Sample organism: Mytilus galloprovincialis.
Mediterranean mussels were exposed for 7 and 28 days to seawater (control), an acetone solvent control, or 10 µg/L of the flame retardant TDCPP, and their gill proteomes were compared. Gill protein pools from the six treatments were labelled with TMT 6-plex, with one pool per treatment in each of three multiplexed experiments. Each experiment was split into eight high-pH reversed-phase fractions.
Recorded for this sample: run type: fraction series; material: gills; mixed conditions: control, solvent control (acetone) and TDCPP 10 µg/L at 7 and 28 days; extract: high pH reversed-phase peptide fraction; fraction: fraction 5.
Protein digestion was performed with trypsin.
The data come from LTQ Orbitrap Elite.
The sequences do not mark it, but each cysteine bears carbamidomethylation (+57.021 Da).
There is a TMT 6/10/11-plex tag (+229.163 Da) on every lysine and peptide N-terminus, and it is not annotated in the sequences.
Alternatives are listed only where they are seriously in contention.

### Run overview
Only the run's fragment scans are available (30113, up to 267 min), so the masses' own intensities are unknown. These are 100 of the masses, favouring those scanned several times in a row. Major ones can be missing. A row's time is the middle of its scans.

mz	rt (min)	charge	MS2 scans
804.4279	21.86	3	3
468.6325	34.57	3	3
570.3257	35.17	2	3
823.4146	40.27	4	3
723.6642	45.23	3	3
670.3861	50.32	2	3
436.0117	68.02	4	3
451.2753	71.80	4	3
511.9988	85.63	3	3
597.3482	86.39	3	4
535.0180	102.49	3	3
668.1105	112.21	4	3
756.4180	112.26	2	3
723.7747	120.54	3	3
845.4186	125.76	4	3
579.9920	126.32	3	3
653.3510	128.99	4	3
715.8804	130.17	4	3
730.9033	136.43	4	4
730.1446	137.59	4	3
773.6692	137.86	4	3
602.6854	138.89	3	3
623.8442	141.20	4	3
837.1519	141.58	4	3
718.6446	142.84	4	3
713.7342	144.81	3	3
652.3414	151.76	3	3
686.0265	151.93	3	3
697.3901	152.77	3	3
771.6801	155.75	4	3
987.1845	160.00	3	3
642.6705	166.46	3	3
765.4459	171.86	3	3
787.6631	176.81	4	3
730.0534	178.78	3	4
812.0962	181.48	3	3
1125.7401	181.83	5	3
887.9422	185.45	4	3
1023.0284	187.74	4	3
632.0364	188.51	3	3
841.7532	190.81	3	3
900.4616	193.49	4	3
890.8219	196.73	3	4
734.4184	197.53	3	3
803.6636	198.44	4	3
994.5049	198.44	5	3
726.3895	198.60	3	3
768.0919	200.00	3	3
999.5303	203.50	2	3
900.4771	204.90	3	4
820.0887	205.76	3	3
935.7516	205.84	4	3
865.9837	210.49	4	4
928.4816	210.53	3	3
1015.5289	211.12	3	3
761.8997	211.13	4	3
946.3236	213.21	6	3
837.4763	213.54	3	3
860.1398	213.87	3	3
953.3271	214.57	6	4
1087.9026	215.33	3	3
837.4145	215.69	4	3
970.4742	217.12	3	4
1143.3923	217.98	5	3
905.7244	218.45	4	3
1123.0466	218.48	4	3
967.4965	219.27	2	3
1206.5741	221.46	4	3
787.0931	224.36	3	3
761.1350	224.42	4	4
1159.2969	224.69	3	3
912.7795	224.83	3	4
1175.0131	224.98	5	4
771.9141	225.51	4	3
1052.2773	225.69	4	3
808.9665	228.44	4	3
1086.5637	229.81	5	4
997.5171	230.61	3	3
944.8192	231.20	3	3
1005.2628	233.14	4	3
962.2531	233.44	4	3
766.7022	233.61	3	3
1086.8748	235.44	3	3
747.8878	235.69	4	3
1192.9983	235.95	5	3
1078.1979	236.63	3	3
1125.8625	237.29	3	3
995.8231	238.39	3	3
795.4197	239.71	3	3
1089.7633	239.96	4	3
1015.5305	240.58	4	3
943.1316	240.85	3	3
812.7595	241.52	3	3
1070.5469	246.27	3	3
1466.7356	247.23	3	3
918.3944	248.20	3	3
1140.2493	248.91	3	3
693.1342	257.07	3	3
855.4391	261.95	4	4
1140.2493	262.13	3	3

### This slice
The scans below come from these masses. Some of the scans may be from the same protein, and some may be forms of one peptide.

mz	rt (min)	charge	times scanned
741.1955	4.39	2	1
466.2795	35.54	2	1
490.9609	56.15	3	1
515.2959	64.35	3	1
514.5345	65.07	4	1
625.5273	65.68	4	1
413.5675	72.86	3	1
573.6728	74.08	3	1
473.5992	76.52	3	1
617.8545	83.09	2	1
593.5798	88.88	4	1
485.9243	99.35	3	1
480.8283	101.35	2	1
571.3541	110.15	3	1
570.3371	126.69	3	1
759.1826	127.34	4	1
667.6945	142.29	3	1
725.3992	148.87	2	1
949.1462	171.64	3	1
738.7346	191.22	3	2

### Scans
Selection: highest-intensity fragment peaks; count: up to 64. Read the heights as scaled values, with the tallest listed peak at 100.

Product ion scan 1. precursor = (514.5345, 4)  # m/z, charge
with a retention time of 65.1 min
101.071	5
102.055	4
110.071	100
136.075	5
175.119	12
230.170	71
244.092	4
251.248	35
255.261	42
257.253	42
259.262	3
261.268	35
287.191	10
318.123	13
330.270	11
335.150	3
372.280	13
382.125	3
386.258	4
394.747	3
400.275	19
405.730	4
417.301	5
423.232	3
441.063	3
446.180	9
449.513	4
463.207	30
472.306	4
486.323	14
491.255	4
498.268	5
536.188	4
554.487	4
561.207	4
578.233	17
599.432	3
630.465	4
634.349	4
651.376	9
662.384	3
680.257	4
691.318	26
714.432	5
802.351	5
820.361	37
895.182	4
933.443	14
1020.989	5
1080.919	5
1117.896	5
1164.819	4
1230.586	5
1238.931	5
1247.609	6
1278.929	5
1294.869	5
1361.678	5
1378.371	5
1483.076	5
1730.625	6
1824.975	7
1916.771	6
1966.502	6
Ranking:
1. GINHNKIEIDQCR (confidence 0.99)
Explained peaks:
101.07	imm Q
102.06	imm E
110.07	imm H
175.12	y(1)
230.17	whole tag
244.09	int DQ
287.19	b(1)
318.12	y(2)-NH3
335.15	y(2)
372.28	a(2)
400.28	b(2)
446.18	y(3)-NH3
463.21	y(3)
472.31	int NK
486.32	a(3)
561.21	y(4)-NH3
578.23	y(4)
634.35	b(4)-NH3
651.38	b(4)
691.32	y(5)
714.43	int NKIE
802.35	y(6)-H2O
820.36	y(6)
933.44	y(7)

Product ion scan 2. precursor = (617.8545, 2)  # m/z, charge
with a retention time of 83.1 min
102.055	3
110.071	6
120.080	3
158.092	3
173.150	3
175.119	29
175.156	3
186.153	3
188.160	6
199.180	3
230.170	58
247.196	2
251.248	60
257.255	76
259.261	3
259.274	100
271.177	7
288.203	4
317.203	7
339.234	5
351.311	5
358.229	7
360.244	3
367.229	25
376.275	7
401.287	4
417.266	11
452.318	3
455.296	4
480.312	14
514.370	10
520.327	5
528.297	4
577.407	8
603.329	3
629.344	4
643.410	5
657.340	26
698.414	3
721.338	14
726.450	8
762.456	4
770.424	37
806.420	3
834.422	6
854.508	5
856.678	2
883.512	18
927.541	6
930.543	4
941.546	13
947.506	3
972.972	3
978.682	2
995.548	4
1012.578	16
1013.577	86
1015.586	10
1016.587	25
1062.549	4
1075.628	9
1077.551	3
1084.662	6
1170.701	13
Ranking:
1. SQM(ox)ELIIR (confidence 0.90)
Explained peaks:
102.06	imm E
158.09	y(1)-NH3
175.12	y(1)
230.17	whole tag
271.18	y(2)-NH3
288.20	y(2)
317.20	b(1)
401.29	y(3)
417.27	a(2)
514.37	y(4)
528.30	b(3)-CH4SO
643.41	y(5)
657.34	b(4)-CH4SO
721.34	b(4)
726.45	y(6)-CH4SO
770.42	b(5)-CH4SO
834.42	b(5)
854.51	y(7)-CH4SO
883.51	b(6)-CH4SO
947.51	b(6)

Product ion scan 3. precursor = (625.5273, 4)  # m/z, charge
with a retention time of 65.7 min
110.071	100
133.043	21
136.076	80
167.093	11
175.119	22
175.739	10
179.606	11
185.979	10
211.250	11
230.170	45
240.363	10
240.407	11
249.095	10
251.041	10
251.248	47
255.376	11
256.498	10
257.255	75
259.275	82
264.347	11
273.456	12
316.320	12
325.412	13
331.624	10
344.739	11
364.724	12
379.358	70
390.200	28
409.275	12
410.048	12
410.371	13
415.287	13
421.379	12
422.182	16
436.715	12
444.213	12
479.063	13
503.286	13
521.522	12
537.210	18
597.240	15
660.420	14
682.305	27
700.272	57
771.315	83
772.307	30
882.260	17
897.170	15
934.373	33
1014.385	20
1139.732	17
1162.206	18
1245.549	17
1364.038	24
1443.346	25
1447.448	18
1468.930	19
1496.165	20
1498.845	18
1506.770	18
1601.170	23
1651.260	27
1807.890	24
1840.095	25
Ranking:
1. CYECGDKGHYAYDCSR (confidence 0.99)
Explained peaks:
110.07	imm H
133.04	imm C(cam)
136.08	imm Y
175.12	y(1)
230.17	whole tag
390.20	b(1)
422.18	y(3)
537.21	y(4)
682.31	b(3)
700.27	y(5)
771.32	y(6)
934.37	y(7)
1014.39	b(6)

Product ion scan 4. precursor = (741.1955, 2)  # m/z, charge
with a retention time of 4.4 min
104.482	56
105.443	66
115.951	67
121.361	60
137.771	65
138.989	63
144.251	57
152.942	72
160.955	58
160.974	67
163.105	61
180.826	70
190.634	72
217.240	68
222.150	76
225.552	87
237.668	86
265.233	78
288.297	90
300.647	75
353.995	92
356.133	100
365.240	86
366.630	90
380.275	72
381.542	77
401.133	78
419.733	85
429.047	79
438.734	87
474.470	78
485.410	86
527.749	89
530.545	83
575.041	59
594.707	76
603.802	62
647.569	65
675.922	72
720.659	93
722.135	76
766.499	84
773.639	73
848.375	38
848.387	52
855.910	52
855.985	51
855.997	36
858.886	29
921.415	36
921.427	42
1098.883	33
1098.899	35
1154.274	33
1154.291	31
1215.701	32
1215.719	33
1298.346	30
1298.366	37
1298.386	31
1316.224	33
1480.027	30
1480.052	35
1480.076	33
Ranking: no peptide assigned

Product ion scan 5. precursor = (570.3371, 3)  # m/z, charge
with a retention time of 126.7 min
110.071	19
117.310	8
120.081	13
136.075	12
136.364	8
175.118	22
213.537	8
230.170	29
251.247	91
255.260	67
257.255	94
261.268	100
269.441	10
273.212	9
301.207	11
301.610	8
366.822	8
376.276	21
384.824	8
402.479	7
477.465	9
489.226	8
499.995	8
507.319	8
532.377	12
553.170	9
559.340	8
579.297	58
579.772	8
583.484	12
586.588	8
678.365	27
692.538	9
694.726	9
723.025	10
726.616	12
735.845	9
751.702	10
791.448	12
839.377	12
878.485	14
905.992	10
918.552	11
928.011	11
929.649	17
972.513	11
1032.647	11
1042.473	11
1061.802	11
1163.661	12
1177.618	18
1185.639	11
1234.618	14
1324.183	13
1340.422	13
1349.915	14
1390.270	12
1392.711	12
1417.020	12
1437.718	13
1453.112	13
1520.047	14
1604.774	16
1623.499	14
Ranking:
1. AYDVLSIADKR (confidence 0.98)
Explained peaks:
136.08	imm Y
175.12	y(1)
230.17	whole tag
273.21	a(1)
301.21	b(1)
507.32	y(7)-H2O++
532.38	y(2)
579.30	b(3)
678.37	b(4)
791.45	b(5)
878.49	b(6)
918.55	y(6)
1177.62	b(9)

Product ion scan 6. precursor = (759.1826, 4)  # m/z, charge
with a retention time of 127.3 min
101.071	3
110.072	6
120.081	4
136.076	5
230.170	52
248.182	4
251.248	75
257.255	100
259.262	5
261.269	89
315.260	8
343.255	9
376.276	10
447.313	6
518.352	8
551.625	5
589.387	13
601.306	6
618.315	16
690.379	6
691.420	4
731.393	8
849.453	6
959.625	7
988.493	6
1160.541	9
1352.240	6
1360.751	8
Ranking:
1. ICDIQEGDKADVDKAVAAAK (confidence 0.90)
Explained peaks:
101.07	imm Q
230.17	whole tag
315.26	a(1)
343.26	b(1)
376.28	y(1)
447.31	y(2)
518.35	y(3)
589.39	y(4)
618.32	b(3)
731.39	b(4)
988.49	b(6)
1160.54	b(8)

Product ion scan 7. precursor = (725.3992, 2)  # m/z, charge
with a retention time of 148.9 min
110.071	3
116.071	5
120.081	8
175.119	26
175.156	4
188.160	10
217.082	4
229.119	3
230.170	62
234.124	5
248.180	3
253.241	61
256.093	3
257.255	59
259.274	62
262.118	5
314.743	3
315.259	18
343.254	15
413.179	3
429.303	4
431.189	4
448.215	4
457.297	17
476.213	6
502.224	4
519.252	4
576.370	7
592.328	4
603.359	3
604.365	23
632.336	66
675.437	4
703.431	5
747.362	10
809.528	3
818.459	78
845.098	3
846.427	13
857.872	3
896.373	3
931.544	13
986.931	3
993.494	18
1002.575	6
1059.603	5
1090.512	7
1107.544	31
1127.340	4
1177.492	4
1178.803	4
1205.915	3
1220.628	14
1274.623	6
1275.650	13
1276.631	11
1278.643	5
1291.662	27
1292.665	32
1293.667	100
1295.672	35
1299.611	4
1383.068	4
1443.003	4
Ranking:
1. LNFVDLAGSER (confidence 0.99)
Explained peaks:
120.08	imm F
175.12	y(1)
230.17	whole tag
315.26	a(1)
343.25	b(1)
429.30	a(2)
431.19	y(4)-NH3
448.22	y(4)
457.30	b(2)
476.21	int NFVD
502.22	y(5)-NH3
519.25	y(5)
576.37	a(3)
604.37	b(3)
632.34	y(6)
675.44	a(4)
703.43	b(4)
747.36	y(7)
818.46	b(5)
846.43	y(8)
931.54	b(6)
993.49	y(9)
1002.58	b(7)
1059.60	b(8)
1090.51	y(10)-NH3
1107.54	y(10)

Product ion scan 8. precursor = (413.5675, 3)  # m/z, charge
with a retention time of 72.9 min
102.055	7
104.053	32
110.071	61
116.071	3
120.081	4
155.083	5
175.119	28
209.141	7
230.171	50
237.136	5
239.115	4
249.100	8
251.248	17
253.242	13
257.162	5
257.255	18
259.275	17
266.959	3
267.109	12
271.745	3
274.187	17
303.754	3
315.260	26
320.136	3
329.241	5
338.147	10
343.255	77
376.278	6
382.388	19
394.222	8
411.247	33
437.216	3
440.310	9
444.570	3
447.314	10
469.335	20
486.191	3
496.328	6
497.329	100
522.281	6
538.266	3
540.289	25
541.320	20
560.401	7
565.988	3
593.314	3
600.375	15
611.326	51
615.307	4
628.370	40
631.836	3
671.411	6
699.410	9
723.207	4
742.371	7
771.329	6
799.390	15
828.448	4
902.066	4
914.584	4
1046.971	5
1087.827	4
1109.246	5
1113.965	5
Ranking:
1. LPGMAEHVR (confidence 0.99)
Explained peaks:
102.06	imm E
104.05	imm M
110.07	imm H
155.08	int PG
175.12	y(1)
209.14	int HV-CO
230.17	whole tag
237.14	int HV
239.12	int EH-CO
249.10	int EH-H2O
257.16	y(2)-NH3
267.11	int EH
274.19	y(2)
315.26	a(1)
320.14	int AEH-H2O
338.15	int AEH
343.26	b(1)
394.22	y(3)-NH3
411.25	y(3)
437.22	int AEHV
440.31	b(2)
469.34	a(3)
497.33	b(3)
522.28	y(4)-H2O
540.29	y(4)
593.31	y(5)-H2O
600.38	a(4)
611.33	y(5)
628.37	b(4)
671.41	a(5)
699.41	b(5)
742.37	y(6)
799.39	y(7)
828.45	b(6)

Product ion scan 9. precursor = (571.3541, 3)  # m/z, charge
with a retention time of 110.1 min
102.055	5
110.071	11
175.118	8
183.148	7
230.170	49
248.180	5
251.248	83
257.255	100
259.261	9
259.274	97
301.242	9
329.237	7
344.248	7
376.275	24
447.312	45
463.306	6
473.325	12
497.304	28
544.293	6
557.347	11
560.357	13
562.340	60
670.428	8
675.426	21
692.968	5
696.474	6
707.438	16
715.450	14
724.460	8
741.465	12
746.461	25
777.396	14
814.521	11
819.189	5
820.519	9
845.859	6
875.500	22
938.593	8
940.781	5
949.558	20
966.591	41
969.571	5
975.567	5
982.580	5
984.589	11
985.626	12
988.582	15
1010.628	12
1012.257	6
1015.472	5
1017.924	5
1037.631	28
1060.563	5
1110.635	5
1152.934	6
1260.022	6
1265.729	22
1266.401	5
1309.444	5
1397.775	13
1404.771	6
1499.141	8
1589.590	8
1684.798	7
Ranking:
1. RQPILEAIDAK (confidence 0.99)
Explained peaks:
102.06	imm E
230.17	whole tag
376.28	y(1)
447.31	y(2)
497.30	b(2)-NH3
562.34	y(3)
675.43	y(4)
696.47	a(4)
707.44	b(4)-NH3
724.46	b(4)
746.46	y(5)
820.52	b(5)-NH3
875.50	y(6)
938.59	a(6)
949.56	b(6)-NH3
966.59	b(6)
988.58	y(7)
1037.63	b(7)
1265.73	b(9)

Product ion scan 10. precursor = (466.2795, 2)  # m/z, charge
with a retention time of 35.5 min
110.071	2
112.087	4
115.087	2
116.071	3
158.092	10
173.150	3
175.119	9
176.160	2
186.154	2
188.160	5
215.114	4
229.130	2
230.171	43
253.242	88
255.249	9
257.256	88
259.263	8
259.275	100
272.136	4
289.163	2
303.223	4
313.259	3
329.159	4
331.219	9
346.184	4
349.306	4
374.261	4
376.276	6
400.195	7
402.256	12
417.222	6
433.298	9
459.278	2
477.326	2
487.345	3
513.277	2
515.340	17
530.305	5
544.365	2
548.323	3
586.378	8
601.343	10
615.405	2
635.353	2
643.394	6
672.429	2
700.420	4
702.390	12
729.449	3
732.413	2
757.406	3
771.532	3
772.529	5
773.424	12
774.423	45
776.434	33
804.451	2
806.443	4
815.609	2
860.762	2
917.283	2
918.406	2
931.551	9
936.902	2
Ranking:
1. TALAGGGR (confidence 0.99)
Explained peaks:
112.09	imm R-NH3
158.09	y(1)-NH3
175.12	y(1)
215.11	y(2)-NH3
230.17	whole tag
272.14	y(3)-NH3
289.16	y(3)
303.22	a(1)
329.16	y(4)-NH3
331.22	b(1)
346.18	y(4)
374.26	a(2)
400.20	y(5)-NH3
402.26	b(2)
417.22	y(5)
487.35	a(3)
513.28	y(6)-NH3
515.34	b(3)
530.31	y(6)
586.38	b(4)
601.34	y(7)
615.41	a(5)
643.39	b(5)
672.43	a(6)
700.42	b(6)
931.55	prec

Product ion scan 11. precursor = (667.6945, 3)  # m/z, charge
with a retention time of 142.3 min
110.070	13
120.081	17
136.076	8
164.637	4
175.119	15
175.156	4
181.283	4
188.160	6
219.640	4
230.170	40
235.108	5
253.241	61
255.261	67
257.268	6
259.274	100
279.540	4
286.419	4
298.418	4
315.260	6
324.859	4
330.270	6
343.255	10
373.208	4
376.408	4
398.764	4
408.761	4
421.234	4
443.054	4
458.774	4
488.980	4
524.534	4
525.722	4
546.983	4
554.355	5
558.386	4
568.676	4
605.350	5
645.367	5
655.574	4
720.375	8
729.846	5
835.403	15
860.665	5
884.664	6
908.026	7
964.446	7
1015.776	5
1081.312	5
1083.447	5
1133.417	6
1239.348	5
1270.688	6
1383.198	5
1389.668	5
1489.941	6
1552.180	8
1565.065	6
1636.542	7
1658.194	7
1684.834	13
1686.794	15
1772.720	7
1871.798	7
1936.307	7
Ranking:
1. LFDDDETGKISFR (confidence 0.90)
Explained peaks:
120.08	imm F
175.12	y(1)
230.17	whole tag
315.26	a(1)
343.26	b(1)
605.35	b(3)
720.38	b(4)
835.40	b(5)
964.45	b(6)

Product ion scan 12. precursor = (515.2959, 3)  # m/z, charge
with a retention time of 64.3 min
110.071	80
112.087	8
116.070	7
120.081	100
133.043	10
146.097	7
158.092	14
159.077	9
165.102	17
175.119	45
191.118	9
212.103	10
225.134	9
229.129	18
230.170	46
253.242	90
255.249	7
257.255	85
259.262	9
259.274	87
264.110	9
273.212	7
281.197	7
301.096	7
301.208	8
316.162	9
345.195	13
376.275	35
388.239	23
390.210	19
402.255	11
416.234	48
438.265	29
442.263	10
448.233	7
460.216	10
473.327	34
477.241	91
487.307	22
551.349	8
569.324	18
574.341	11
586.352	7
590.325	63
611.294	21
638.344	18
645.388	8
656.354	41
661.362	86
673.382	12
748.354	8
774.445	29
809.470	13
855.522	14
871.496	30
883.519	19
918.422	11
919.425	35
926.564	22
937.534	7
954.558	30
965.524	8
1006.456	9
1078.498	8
Ranking:
1. RAESPLALSGSAR (confidence 0.99)
Explained peaks:
112.09	imm R-NH3
158.09	y(1)-NH3
175.12	y(1)
229.13	y(2)-NH3
230.17	whole tag
316.16	y(3)-NH3
390.21	y(4)
442.26	b(6)++
460.22	y(5)-NH3
477.24	y(5)
569.32	b(3)-NH3
586.35	b(3)
590.33	y(6)
645.39	a(4)
656.35	b(4)-NH3
661.36	y(7)
673.38	b(4)
774.45	y(8)
855.52	a(6)
871.50	y(9)
883.52	b(6)
926.56	a(7)
937.53	b(7)-NH3
954.56	b(7)

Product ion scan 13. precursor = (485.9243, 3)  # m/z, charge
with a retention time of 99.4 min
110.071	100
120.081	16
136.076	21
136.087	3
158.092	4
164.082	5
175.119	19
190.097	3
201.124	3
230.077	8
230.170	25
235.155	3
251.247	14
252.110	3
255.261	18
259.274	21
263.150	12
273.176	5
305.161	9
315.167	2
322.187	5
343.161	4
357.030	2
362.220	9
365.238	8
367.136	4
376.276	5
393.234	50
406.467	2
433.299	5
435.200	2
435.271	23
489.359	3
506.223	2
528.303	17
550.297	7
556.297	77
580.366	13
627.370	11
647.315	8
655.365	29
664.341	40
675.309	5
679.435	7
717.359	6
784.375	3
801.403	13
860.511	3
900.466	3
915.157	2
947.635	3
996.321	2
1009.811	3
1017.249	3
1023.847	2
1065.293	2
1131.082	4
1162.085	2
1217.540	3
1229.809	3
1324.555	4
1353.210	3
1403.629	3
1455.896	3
Ranking:
1. YYVHNDIFR (confidence 0.99)
Explained peaks:
110.07	imm H
120.08	imm F
136.08	imm Y
158.09	y(1)-NH3
175.12	y(1)
230.08	int ND
230.17	whole tag
252.11	int HN
305.16	y(2)-NH3
322.19	y(2)
343.16	int NDI
365.24	a(1)
367.14	int HND
393.23	b(1)
435.27	y(3)
528.30	a(2)
550.30	y(4)
556.30	b(2)
627.37	a(3)
647.32	y(5)-NH3
655.37	b(3)
664.34	y(5)
784.38	y(6)-NH3
801.40	y(6)
900.47	y(7)

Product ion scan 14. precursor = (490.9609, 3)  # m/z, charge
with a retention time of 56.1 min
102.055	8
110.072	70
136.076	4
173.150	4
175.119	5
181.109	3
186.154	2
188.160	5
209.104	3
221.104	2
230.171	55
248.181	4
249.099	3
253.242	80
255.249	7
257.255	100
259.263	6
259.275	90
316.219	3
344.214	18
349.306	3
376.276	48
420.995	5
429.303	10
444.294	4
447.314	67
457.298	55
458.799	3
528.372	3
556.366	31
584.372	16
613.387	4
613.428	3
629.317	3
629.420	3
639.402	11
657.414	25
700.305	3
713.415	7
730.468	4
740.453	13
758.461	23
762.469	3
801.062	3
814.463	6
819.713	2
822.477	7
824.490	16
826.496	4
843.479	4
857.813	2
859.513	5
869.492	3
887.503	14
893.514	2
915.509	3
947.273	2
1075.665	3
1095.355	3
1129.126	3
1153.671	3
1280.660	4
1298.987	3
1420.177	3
Ranking:
1. NLVTTEHAK (confidence 0.99)
Explained peaks:
102.06	imm E
110.07	imm H
181.11	int HA-CO
209.10	int HA
230.17	whole tag
316.22	a(1)
344.21	b(1)
376.28	y(1)
429.30	a(2)
447.31	y(2)
457.30	b(2)
528.37	a(3)
556.37	b(3)
584.37	y(3)
629.42	a(4)
639.40	b(4)-H2O
657.41	b(4)
713.42	y(4)
730.47	a(5)
740.45	b(5)-H2O
758.46	b(5)
814.46	y(5)
859.51	a(6)
869.49	b(6)-H2O
887.50	b(6)
915.51	y(6)

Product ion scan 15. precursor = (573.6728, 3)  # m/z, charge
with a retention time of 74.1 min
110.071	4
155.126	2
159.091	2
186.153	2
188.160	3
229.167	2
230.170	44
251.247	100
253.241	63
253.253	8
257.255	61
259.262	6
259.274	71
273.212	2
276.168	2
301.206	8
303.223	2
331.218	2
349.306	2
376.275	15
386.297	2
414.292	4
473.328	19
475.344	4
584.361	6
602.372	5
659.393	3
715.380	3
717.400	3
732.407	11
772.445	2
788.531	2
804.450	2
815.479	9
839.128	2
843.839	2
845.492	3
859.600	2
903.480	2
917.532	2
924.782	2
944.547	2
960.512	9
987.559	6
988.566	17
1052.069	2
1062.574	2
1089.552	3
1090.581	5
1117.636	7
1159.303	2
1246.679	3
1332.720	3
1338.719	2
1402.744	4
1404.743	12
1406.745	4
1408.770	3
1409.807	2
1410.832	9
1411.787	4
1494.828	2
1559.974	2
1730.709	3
Ranking:
1. KQTWDEPK (confidence 0.90)
Explained peaks:
159.09	imm W
230.17	whole tag
376.28	y(1)
473.33	y(2)
584.36	y(3)-H2O
602.37	y(3)
717.40	y(4)
788.53	a(3)
903.48	y(5)
1117.64	b(5)
1246.68	b(6)

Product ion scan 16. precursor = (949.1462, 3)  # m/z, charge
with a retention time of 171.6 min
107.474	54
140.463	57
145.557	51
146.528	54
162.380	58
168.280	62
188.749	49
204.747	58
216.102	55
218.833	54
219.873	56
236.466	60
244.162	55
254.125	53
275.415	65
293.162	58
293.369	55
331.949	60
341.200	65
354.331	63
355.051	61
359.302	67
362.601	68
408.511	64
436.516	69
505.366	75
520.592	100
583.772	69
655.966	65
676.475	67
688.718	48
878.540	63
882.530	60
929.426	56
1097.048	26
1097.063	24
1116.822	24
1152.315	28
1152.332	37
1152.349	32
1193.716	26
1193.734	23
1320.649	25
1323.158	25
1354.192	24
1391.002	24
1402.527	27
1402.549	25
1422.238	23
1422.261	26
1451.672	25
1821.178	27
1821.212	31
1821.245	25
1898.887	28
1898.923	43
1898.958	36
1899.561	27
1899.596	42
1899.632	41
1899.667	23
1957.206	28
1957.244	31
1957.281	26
Ranking: unknown

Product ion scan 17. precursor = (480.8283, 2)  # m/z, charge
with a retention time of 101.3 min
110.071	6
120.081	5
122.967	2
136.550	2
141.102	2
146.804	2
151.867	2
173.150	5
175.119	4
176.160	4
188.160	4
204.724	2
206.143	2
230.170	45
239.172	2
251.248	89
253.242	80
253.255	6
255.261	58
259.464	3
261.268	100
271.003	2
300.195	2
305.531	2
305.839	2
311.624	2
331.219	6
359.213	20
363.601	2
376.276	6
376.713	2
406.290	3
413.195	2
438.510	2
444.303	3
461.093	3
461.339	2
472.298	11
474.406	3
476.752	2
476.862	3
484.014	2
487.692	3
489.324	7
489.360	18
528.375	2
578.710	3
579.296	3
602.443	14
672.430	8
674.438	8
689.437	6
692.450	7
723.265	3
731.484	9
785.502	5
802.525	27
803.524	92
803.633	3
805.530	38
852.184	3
Ranking: not identified

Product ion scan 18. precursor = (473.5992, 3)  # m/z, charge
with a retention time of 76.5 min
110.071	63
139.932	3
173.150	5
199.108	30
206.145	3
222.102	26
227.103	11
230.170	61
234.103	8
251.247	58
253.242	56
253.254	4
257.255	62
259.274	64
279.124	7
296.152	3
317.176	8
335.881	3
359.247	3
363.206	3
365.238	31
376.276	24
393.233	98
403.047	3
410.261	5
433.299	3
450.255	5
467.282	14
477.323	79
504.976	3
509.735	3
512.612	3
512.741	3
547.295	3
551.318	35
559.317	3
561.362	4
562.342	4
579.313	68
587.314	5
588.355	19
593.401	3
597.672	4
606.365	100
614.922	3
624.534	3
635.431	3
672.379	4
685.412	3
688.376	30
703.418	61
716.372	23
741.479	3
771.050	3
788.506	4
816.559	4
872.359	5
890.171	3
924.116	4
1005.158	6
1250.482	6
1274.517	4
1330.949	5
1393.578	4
Ranking:
1. YWHPETK (confidence 0.95)
Explained peaks:
110.07	imm H
199.11	int PE-CO
227.10	int PE
230.17	whole tag
359.25	y(1)-NH3
365.24	a(1)
376.28	y(1)
393.23	b(1)
477.32	y(2)
551.32	a(2)
579.31	b(2)
588.36	y(3)-H2O
606.37	y(3)
685.41	y(4)-H2O
688.38	a(3)
703.42	y(4)
716.37	b(3)

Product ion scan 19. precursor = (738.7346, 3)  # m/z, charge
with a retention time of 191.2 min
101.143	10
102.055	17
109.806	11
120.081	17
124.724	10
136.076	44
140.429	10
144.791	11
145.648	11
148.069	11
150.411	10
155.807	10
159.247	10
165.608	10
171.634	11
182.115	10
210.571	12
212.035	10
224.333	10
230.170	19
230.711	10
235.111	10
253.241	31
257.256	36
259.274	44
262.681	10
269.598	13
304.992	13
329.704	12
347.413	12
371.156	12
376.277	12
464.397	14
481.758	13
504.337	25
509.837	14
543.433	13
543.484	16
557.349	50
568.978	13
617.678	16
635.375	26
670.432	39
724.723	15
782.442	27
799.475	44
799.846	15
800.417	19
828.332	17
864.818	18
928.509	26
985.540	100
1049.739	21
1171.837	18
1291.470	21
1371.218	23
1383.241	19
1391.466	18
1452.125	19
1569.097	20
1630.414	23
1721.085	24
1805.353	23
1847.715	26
Ranking:
1. LVDLEEGYGQVFMQK (confidence 0.99)
Explained peaks:
102.06	imm E
120.08	imm F
136.08	imm Y
230.17	whole tag
376.28	y(1)
504.34	y(2)
557.35	b(3)
635.38	y(3)
670.43	b(4)
782.44	y(4)
799.48	b(5)
928.51	b(6)
985.54	b(7)

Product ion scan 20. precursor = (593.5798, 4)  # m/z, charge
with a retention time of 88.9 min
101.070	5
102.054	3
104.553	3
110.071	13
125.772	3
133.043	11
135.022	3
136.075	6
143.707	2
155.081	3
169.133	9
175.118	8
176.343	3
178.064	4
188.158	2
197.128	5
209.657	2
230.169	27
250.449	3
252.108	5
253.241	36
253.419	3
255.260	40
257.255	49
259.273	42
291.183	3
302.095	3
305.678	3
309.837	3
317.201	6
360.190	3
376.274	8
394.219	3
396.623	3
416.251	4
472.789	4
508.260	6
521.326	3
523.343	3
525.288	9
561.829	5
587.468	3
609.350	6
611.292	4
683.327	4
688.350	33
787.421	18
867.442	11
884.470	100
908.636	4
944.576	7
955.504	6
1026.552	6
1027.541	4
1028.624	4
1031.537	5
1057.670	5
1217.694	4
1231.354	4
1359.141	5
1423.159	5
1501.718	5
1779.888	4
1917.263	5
Ranking:
1. KEVELCQAAPVYNHVR (confidence 0.99)
Explained peaks:
101.07	imm Q
102.05	imm E
110.07	imm H
133.04	imm C(cam)
136.08	imm Y
169.13	int PV-CO
175.12	y(1)
197.13	int PV
230.17	whole tag
252.11	int NH
360.19	int PVY
394.22	y(6)++
472.79	b(4)++
508.26	y(4)-NH3
525.29	y(4)
609.35	b(6)++
611.29	int PVYNH
688.35	y(5)
787.42	y(6)
867.44	y(7)-NH3
884.47	y(7)
944.58	b(4)
955.50	y(8)
1026.55	y(9)
1057.67	b(5)
1217.69	b(6)

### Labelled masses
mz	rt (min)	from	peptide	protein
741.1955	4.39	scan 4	unknown	-
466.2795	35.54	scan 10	TALAGGGR	Centrin-1 (A0A8B6BX68)
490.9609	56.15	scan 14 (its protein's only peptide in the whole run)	NLVTTEHAK	NAD-dependent deacetylase sirtuin 2 (A0A8B6DKI7) (rests on one peptide)
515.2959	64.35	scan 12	RAESPLALSGSAR	Myticin C (A7DWX0)
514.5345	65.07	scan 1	GINHNKIEIDQCR	Kinesin-like protein (A0A8B6EJE5)
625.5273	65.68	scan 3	CYECGDKGHYAYDCSR	Splicing factor, arginine/serine-rich 7 (A0A8B6DCD8)
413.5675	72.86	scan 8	LPGMAEHVR	Ubiquitin-like domain-containing protein (A0A8B6FCP3)
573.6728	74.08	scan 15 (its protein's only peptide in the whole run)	KQTWDEPK	Intraflagellar transport protein 172 (A0A8B6CL25) (rests on one peptide)
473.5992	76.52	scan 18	YWHPETK	aspartate transaminase (A0A8B6GLQ5)
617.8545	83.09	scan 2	SQM(ox)ELIIR	aspartate transaminase (A0A8B6GLQ5)
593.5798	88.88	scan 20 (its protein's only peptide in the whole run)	KEVELCQAAPVYNHVR	Uncharacterized protein (A0A8B6DXL8) (rests on one peptide)
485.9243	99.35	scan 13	YYVHNDIFR	Uncharacterized protein (A0A8B6FME8)
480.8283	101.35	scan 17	unknown	-
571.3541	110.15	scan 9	RQPILEAIDAK	non-specific serine/threonine protein kinase (A0A8B6EM96)
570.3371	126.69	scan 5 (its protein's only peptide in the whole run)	AYDVLSIADKR	J domain-containing protein (A0A8B6BI81) (rests on one peptide)
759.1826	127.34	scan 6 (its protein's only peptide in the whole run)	ICDIQEGDKADVDKAVAAAK	aldehyde dehydrogenase (NAD(+)) (A0A8B6DRQ8) (rests on one peptide)
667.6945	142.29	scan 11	LFDDDETGKISFR	Centrin-1 (A0A8B6BX68)
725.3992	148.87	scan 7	LNFVDLAGSER	Kinesin-like protein (A0A8B6EJE5)
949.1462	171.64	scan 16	unknown	-
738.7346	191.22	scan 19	LVDLEEGYGQVFMQK	Ubiquitin-like domain-containing protein (A0A8B6FCP3)

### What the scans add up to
- Scans 1 and 7: 2 peptides of Kinesin-like protein (MGAL_10B032452, A0A8B6EJE5). These scans cover residues 273-283 and 650-662 of its 849 residues.
- Scans 2 and 18: 2 peptides of aspartate transaminase (MGAL_10B042773, A0A8B6GLQ5). These scans cover residues 154-160 and 279-286 of its 408 residues.
- Scans 8 and 19: 2 peptides of Ubiquitin-like domain-containing protein (MGAL_10B019503, A0A8B6FCP3). These scans cover residues 807-821 and 836-844 of its 869 residues.
- Scans 10 and 11: 2 peptides of Centrin-1 (MGAL_10B060771, A0A8B6BX68). These scans cover residues 8-15 and 111-123 of its 171 residues.